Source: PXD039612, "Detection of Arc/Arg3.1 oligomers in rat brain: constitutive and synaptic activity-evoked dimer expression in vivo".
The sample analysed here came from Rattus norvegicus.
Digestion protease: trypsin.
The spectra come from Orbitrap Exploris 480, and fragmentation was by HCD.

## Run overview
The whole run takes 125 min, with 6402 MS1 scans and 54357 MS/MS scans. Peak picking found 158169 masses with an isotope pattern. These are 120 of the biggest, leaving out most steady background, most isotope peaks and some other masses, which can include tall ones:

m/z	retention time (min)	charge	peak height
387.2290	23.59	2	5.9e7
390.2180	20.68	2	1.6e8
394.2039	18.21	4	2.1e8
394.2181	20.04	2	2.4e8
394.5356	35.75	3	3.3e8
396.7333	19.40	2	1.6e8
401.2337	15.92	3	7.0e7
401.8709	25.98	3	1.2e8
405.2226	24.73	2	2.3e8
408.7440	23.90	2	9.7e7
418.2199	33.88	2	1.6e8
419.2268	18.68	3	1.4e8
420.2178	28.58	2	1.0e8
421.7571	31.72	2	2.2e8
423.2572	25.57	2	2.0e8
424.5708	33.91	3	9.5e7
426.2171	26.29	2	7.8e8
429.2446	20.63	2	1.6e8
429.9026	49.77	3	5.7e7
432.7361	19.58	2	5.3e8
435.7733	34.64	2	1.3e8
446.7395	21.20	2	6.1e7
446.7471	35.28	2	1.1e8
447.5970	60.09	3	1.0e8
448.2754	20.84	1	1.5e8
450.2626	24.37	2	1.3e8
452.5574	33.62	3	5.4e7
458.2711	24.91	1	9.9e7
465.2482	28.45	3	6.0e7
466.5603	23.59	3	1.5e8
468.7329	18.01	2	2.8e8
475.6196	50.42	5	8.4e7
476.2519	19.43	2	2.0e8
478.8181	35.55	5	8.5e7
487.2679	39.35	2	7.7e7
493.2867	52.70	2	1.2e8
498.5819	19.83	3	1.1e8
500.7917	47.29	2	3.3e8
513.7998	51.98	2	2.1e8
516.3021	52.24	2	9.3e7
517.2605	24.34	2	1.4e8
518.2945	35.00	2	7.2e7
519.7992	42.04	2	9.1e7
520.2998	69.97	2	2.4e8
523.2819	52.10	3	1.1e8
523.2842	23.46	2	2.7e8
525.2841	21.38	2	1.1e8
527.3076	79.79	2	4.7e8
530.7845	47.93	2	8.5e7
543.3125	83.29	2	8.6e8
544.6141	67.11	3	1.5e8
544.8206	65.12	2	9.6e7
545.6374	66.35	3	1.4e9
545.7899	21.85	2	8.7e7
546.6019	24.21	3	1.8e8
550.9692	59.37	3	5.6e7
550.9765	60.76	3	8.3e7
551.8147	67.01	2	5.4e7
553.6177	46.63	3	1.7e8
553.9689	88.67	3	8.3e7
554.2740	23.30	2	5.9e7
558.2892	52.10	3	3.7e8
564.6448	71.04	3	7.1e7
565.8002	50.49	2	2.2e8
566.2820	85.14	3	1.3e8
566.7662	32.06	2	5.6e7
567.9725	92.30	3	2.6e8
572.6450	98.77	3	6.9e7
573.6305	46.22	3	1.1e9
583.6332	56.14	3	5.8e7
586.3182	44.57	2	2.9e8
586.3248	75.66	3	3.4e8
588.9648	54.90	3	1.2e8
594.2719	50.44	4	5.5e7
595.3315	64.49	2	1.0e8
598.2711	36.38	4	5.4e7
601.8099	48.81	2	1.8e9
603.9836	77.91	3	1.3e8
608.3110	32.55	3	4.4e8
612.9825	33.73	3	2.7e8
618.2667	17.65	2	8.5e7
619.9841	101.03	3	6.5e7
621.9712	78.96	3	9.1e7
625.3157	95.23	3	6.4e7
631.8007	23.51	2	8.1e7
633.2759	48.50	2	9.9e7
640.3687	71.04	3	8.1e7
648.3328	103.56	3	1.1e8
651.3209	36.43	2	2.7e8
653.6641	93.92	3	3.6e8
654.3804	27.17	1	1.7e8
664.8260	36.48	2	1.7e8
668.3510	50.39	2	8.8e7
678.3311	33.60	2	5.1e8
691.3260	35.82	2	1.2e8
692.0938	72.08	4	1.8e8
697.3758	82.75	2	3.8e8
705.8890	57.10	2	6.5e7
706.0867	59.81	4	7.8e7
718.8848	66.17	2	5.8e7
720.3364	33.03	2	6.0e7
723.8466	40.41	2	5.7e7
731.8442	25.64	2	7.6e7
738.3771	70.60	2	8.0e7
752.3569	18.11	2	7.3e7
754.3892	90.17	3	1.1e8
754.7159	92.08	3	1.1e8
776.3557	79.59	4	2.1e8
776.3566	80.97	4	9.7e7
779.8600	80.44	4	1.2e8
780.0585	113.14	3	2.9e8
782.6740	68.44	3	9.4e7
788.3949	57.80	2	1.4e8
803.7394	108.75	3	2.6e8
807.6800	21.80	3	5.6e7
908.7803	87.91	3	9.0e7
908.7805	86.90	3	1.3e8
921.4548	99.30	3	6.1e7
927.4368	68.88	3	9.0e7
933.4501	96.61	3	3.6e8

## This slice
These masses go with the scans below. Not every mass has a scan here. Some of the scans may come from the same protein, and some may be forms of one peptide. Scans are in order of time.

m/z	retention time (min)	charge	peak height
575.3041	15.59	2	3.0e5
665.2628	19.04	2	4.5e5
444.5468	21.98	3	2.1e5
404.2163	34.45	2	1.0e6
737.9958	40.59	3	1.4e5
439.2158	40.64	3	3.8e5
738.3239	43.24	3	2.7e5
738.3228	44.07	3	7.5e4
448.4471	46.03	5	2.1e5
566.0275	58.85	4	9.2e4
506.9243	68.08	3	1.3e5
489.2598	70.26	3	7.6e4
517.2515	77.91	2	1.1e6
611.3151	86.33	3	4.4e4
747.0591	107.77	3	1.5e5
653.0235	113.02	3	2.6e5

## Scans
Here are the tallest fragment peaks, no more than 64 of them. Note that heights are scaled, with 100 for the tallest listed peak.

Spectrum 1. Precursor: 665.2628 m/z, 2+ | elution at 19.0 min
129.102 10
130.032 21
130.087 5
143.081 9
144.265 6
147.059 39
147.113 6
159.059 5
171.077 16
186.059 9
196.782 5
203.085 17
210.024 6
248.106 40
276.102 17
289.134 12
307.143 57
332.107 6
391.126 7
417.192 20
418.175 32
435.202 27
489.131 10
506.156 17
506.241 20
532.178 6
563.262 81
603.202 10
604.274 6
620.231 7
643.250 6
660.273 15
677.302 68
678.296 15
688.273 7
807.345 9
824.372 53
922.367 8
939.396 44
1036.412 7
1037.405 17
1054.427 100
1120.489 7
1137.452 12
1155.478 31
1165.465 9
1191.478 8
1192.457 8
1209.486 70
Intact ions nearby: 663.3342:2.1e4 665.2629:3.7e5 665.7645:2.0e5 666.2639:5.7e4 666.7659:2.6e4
Interpreted peaks: 147.113 [y1], 307.143 [y2], 435.202 [y3], 506.241 [y4], 563.262 [y5], 677.302 [y6], 824.372 [y7], 939.396 [y8], 1054.427 [y9], 1155.478 [y10], 276.102 [b2], 391.126 [b3], 506.156 [b4], 129.102 [y1-18], 130.087 [y1-17], 289.134 [y2-18], 417.192 [y3-18], 418.175 [y3-17], 660.273 [y6-17], 807.345 [y7-17], 922.367 [y8-17], 1036.412 [y9-18], 1037.405 [y9-17], 147.059 [a1], 248.106 [a2], 332.107 [TDD internal]
Leading candidate: C[Propionamide]TDDFNGAQC[Carbamidomethyl]K
Match confidence: probable

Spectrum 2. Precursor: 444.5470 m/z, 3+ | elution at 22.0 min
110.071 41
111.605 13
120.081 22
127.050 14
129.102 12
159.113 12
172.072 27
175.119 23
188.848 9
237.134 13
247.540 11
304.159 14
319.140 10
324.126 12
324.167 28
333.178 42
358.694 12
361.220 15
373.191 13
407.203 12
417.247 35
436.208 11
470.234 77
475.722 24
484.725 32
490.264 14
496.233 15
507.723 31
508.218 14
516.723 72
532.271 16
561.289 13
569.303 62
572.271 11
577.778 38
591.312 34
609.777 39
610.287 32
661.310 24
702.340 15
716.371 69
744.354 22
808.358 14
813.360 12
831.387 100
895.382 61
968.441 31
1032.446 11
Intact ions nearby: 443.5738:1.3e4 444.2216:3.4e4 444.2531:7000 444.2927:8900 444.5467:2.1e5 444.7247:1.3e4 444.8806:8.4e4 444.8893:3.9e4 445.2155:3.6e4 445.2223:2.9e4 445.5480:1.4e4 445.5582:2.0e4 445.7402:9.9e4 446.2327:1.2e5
Interpreted peaks: 175.119 [y1], 304.159 [y2], 417.247 [y3], 532.271 [y4], 661.310 [y5], 808.358 [y6], 895.382 [y7], 1032.446 [y8], 516.723 [y8^2], 609.777 [y10^2], 744.354 [y6-64], 831.387 [y7-64], 968.441 [y8-64], 484.725 [y8-64^2], 507.723 [y8-18^2], 508.218 [y8-17^2], 577.778 [y10-64^2], 324.167 [SVH internal], 110.071 [imm(H)]
Leading candidate: LSVHSM[Oxidation]EDLER
Match confidence: secure

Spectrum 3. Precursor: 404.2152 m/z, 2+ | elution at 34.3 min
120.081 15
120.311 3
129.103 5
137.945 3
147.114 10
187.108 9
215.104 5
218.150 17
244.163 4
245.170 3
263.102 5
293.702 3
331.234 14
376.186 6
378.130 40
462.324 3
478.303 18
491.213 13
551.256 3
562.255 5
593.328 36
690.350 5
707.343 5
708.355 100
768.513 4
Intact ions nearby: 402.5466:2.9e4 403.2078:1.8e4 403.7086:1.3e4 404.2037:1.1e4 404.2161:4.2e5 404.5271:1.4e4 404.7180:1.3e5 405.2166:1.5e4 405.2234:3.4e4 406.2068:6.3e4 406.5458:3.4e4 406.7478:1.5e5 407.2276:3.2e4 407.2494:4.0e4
Interpreted peaks: 147.114 [y1], 218.150 [y2], 331.234 [y3], 478.303 [y4], 593.328 [y5], 708.355 [y6], 215.104 [b2], 129.103 [y1-18], 690.350 [y6-18], 187.108 [a2], 263.102 [DF internal], 376.186 [DFL internal], 378.130 [DDF internal], 491.213 [DDFL internal], 120.081 [imm(F)]
Leading candidate: VDDFLAK
Match confidence: secure

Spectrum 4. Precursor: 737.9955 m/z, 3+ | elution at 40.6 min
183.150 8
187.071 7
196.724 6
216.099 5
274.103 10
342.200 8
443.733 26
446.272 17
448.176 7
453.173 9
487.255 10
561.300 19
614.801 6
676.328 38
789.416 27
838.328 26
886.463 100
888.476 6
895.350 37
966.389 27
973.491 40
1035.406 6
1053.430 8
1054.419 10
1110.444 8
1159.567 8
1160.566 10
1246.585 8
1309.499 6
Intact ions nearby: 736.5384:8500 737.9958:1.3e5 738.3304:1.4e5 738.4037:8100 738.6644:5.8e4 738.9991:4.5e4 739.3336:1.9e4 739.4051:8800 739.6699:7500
Interpreted peaks: 446.272 [y4], 561.300 [y5], 676.328 [y6], 789.416 [y7], 886.463 [y8], 443.733 [y8^2], 973.491 [y9], 487.255 [y9^2], 1159.567 [y11], 1246.585 [y12], 187.071 [b2], 453.173 [b4], 838.328 [b8], 895.350 [b9], 448.176 [b9^2], 966.389 [b10], 1053.430 [b11], 1110.444 [b12], 614.801 [y12-18^2], 1035.406 [b11-18], 1309.499 [b14-17], 216.099 [GAS internal], 274.103 [SGE internal], 1160.566 [y11 isotope]
Leading candidate: DAHENGDVGASGESPLDDTAVR
Match confidence: secure

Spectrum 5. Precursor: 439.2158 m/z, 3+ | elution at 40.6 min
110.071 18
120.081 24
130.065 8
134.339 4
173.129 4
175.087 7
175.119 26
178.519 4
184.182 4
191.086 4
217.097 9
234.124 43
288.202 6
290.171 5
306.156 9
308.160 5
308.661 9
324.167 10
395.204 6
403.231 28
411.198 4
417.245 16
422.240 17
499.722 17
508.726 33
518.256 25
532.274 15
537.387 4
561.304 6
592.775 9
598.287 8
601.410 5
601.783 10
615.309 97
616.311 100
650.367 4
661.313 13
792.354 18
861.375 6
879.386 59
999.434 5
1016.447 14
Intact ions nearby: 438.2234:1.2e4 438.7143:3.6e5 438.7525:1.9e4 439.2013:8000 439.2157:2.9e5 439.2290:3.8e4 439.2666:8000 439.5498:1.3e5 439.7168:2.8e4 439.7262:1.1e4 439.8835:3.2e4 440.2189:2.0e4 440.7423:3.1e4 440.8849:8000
Compared with scan 2, the neutral mass is about 15.99 Da lighter. The peaks in common include scan 2's y1, y3, y4 and y5. Shifted by that mass, divided by the ion's charge: scan 2's y6 to 792.354, y7 to 879.386, y8 to 1016.447, y8^2 to 508.726.
Interpreted peaks: 175.119 [y1], 417.245 [y3], 532.274 [y4], 661.313 [y5], 792.354 [y6], 879.386 [y7], 1016.447 [y8], 508.726 [y8^2], 861.375 [y7-18], 499.722 [y8-18^2], 592.775 [y10-18^2], 173.129 [a2], 306.156 [SVH-18 internal], 324.167 [SVH internal], 411.198 [SVHS internal], 110.071 [imm(H)]
Leading candidate: LSVHSMEDLER
Match confidence: secure

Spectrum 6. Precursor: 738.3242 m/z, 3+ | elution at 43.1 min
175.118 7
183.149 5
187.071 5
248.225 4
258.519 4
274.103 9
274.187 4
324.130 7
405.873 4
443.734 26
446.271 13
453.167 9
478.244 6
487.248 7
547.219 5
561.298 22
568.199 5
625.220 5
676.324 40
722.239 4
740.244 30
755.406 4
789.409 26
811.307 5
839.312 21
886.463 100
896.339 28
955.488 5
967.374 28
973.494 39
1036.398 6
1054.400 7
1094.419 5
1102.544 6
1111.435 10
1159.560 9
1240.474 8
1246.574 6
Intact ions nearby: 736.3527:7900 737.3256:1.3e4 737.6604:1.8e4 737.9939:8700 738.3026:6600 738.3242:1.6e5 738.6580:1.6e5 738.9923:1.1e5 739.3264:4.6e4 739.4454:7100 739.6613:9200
Compared with scan 4, this peptide measures about 0.99 Da heavier. The peaks in common include scan 4's y6, y7, y8, y8^2, y9, y9^2, y11 and y12. Shifted by that mass: that scan's b8 to 839.312, b9 to 896.339, b10 to 967.374, b11 to 1054.400, b12 to 1111.435.
Interpreted peaks: 175.118 [y1], 274.187 [y2], 446.271 [y4], 561.298 [y5], 676.324 [y6], 789.409 [y7], 886.463 [y8], 443.734 [y8^2], 973.494 [y9], 487.248 [y9^2], 1102.544 [y10], 1159.560 [y11], 1246.574 [y12], 187.071 [b2], 324.130 [b3], 453.167 [b4], 568.199 [b5], 625.220 [b6], 740.244 [b7], 839.312 [b8], 896.339 [b9], 967.374 [b10], 1054.400 [b11], 1111.435 [b12], 1240.474 [b13], 955.488 [y9-18], 478.244 [y9-18^2], 722.239 [b7-18], 1036.398 [b11-18], 547.219 [b12-18^2], 274.103 [SGE internal]
Leading candidate: DAHEN[Deamidated]GDVGASGESPLDDTAVR
Match confidence: secure

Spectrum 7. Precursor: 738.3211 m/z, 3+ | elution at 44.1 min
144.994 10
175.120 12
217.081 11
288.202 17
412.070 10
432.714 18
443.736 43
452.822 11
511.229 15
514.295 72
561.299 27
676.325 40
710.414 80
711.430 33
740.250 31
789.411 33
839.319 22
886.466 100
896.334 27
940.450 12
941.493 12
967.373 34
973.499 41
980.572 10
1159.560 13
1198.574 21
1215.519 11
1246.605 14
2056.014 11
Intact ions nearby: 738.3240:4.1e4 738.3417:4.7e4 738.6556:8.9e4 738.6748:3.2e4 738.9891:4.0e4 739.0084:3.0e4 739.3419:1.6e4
Same precursor as scan 6. Shared peaks include that scan's y1, y5, y6, y7, y8, y8^2, y9 and y11.
Interpreted peaks: 175.120 [y1], 561.299 [y5], 676.325 [y6], 789.411 [y7], 886.466 [y8], 443.736 [y8^2], 973.499 [y9], 1159.560 [y11], 1246.605 [y12], 740.250 [b7], 839.319 [b8], 896.334 [b9], 967.373 [b10], 217.081 [ES internal]
Leading candidate: DAHEN[Deamidated]GDVGASGESPLDDTAVR
Match confidence: probable

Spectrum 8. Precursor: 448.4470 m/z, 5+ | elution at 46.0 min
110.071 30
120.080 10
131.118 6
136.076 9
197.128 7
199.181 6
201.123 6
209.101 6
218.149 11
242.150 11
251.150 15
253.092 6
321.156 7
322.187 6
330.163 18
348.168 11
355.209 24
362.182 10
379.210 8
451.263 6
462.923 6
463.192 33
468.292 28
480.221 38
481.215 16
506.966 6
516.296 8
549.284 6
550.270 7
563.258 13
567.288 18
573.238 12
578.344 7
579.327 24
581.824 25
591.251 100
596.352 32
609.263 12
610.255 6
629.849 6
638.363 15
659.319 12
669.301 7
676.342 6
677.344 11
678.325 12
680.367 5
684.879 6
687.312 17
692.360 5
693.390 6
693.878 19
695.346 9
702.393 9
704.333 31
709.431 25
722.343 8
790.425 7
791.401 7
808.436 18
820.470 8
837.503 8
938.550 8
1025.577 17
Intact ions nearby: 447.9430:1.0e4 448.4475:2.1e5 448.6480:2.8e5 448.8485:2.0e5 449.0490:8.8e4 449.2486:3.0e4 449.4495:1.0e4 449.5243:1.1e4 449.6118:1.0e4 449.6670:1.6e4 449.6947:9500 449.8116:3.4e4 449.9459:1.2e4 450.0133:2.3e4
Interpreted peaks: 218.149 [y2], 355.209 [y3], 468.292 [y4], 596.352 [y5], 709.431 [y6], 837.503 [y7], 938.550 [y8], 1025.577 [y9], 581.824 [y10^2], 638.363 [y11^2], 702.393 [y12^2], 609.263 [b5], 722.343 [b6], 451.263 [y4-17], 579.327 [y5-17], 820.470 [y7-17], 629.849 [y11-17^2], 693.390 [y12-18^2], 693.878 [y12-17^2], 348.168 [b3-18], 463.192 [b4-18], 591.251 [b5-18], 704.333 [b6-18], 692.360 [b12-18^2], 201.123 [a2], 209.101 [HA internal], 242.150 [QL internal], 251.150 [LH internal], 253.092 [HD internal], 322.187 [LHA internal], 379.210 [QLH internal], 480.221 [VHDQ internal], 110.071 [imm(H)]
Leading candidate: EVHDQLLQLHSTQLQLHAK
Match confidence: secure

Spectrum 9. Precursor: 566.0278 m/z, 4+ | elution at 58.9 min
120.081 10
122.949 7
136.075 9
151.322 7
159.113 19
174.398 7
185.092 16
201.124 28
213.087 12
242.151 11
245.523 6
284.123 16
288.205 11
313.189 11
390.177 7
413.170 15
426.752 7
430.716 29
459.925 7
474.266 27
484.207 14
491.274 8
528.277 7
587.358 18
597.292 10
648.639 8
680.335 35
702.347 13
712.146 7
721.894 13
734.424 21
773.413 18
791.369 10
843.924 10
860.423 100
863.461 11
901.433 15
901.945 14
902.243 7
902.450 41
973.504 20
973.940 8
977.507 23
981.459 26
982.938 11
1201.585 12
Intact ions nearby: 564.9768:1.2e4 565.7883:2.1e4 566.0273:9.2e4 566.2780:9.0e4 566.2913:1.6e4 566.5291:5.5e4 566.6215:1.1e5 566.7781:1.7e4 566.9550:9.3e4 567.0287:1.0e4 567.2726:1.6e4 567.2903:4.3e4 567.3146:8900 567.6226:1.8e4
Interpreted peaks: 288.205 [y2], 474.266 [y4], 587.358 [y5], 734.424 [y6], 863.461 [y7], 977.507 [y8], 1201.585 [y10], 721.894 [y12^2], 843.924 [y14^2], 901.433 [y15^2], 981.459 [y16^2], 201.124 [b2], 120.081 [imm(F)]
Leading candidate: ISVC[Carbamidomethyl]DEDKLSHNEFIGEIR
Match confidence: secure

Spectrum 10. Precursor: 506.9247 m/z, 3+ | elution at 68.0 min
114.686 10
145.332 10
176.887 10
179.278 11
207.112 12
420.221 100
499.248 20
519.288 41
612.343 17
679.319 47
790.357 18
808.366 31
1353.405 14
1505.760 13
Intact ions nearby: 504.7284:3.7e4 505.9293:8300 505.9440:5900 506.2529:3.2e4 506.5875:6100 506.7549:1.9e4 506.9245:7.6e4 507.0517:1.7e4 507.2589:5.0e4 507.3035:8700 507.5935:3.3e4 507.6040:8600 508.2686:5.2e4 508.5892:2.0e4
Interpreted peaks: 420.221 [y4], 519.288 [y5], 679.319 [y6], 808.366 [y7], 499.248 [b5], 612.343 [b6], 790.357 [y7-18]
Leading candidate: AALNELVEC[Carbamidomethyl]VGSTR
Match confidence: probable

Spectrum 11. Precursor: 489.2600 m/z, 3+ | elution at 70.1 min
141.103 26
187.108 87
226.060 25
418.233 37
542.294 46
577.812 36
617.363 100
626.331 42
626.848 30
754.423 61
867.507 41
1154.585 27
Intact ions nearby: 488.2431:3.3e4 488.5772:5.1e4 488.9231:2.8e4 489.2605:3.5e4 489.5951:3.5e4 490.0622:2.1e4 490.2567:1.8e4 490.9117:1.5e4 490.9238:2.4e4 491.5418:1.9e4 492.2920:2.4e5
Interpreted peaks: 617.363 [y5], 754.423 [y6], 867.507 [y7], 542.294 [y9^2], 577.812 [y10^2], 187.108 [a2]
Leading candidate: DVPASELHELLSR
Match confidence: secure

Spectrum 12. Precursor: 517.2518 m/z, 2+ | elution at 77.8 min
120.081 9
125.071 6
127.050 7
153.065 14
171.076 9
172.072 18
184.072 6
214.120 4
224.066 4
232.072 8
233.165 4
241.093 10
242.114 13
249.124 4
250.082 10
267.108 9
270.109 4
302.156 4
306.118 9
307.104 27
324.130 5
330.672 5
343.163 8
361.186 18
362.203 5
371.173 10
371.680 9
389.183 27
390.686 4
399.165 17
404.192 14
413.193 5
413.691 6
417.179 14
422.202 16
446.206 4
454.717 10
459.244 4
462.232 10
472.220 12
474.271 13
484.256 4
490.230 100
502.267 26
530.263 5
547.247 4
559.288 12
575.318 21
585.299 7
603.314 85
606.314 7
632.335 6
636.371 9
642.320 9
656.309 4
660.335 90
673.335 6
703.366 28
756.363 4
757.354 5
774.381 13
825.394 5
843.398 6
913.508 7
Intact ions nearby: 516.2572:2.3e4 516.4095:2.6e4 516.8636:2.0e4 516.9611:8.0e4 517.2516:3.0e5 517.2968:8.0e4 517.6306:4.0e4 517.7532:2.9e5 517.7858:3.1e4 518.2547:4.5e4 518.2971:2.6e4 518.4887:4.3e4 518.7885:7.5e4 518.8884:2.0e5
Interpreted peaks: 361.186 [y3], 490.230 [y4], 547.247 [y5], 660.335 [y6], 330.672 [y6^2], 673.335 [b6], 472.220 [y4-18], 642.320 [y6-18], 302.156 [MLG internal]
Leading candidate: ELMLGEDAR
Match confidence: favoured

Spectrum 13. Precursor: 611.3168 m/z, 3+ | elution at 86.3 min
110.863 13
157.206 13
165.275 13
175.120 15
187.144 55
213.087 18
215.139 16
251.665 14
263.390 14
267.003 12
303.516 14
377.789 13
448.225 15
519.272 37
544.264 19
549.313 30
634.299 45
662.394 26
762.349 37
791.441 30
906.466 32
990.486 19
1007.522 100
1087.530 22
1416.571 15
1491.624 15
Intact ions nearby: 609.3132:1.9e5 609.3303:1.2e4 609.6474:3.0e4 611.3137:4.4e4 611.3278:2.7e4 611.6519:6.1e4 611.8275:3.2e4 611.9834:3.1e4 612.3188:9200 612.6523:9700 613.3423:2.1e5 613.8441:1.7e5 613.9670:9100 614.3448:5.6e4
Interpreted peaks: 175.120 [y1], 448.225 [y3], 519.272 [y4], 634.299 [y5], 762.349 [y6], 990.486 [y8], 1087.530 [y9], 544.264 [y9^2]
Leading candidate: LAQVYGLPDLQDAC[Carbamidomethyl]LR
Match confidence: probable

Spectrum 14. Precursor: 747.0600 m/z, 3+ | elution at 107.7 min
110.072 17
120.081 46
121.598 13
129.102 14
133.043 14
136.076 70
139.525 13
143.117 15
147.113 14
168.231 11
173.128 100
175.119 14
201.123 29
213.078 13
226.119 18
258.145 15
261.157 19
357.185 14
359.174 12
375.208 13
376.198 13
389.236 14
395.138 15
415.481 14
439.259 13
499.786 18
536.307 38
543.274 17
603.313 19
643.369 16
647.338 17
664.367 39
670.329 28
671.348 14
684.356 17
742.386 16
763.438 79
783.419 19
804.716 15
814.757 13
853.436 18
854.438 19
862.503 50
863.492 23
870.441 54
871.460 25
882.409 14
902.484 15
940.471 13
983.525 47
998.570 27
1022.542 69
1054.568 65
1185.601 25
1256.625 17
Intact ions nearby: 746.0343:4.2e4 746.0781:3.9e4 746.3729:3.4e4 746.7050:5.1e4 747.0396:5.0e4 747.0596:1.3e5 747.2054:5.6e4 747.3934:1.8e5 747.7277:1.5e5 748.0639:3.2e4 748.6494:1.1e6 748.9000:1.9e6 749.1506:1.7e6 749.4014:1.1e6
Interpreted peaks: 147.113 [y1], 389.236 [y3], 536.307 [y4], 664.367 [y5], 763.438 [y6], 862.503 [y7], 1022.542 [y8], 1185.601 [y9], 1256.625 [y10], 853.436 [y14^2], 201.123 [b2], 671.348 [b6], 742.386 [b7], 870.441 [b8], 983.525 [b9], 1054.568 [b10], 129.102 [y1-18], 258.145 [y2-18], 647.338 [y5-17], 173.128 [a2], 261.157 [FL internal], 359.174 [C[Carbamidomethyl]VV internal], 395.138 [AYC[Carbamidomethyl] internal], 110.072 [imm(H)], 120.081 [imm(F)], 133.043 [imm(C(cam))], 136.076 [imm(Y)]
Leading candidate: SLSVFHAQLAYC[Carbamidomethyl]VVQFLEK
Match confidence: secure

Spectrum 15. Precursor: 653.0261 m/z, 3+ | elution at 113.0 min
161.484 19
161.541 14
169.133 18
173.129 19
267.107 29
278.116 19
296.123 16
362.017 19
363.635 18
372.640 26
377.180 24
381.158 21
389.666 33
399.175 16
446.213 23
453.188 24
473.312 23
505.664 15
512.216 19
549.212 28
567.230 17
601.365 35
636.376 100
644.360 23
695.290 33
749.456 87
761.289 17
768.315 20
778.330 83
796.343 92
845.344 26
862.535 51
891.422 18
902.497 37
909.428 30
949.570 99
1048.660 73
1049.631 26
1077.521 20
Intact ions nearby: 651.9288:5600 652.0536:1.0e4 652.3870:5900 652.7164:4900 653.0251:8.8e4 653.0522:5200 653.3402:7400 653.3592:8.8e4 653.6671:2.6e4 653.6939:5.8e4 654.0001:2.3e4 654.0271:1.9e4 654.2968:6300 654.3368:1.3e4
Interpreted peaks: 473.312 [y4], 636.376 [y5], 749.456 [y6], 862.535 [y7], 949.570 [y8], 1048.660 [y9], 267.107 [b2], 453.188 [b3], 567.230 [b4], 695.290 [b5], 796.343 [b6], 909.428 [b7], 549.212 [b4-18], 778.330 [b6-18], 389.666 [b6-18^2], 891.422 [b7-18], 446.213 [b7-18^2], 1077.521 [b9-18], 278.116 [YN internal], 377.180 [YNV internal]
Leading candidate: EHWNQTIVSLIYNVLK
Match confidence: secure

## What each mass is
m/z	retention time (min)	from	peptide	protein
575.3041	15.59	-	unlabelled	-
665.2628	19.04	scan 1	C[Propionamide]TDDFNGAQC[Carbamidomethyl]K	Psmc3
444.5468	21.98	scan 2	LSVHSM[Oxidation]EDLER	Gopc
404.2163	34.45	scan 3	VDDFLAK	Pgd
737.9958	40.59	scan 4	DAHENGDVGASGESPLDDTAVR	Gopc
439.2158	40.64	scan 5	LSVHSMEDLER	Gopc
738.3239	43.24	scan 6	DAHEN[Deamidated]GDVGASGESPLDDTAVR	Gopc
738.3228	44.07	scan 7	DAHEN[Deamidated]GDVGASGESPLDDTAVR	Gopc
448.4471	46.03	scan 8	EVHDQLLQLHSTQLQLHAK	Gopc
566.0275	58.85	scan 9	ISVC[Carbamidomethyl]DEDKLSHNEFIGEIR	Doc2a
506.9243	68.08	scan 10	AALNELVEC[Carbamidomethyl]VGSTR	Ppp2r5b
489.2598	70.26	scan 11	DVPASELHELLSR	Ppp2r5b
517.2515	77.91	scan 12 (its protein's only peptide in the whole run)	ELMLGEDAR (uncertain)	Chd5, if the peptide is right (rests on one peptide)
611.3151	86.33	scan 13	LAQVYGLPDLQDAC[Carbamidomethyl]LR	Klhl42
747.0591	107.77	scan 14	SLSVFHAQLAYC[Carbamidomethyl]VVQFLEK	Ppp2r5b
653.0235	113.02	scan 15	EHWNQTIVSLIYNVLK	Ppp2r5b

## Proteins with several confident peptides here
- Scans 2, 4, 5, 6, 7 and 8: 3 peptides of Golgi-associated PDZ and coiled-coil motif-containing protein (Gopc, A0A8J8YNI6). These scans cover residues 119-137, 151-161 and 429-450 of its 463 residues.
- Scans 10, 11, 14 and 15: 4 peptides of Serine/threonine-protein phosphatase 2A 56 kDa regulatory subunit beta isoform (Ppp2r5b, Q80W83). These scans cover residues 67-79, 105-118, 290-308 and 411-426 of its 497 residues.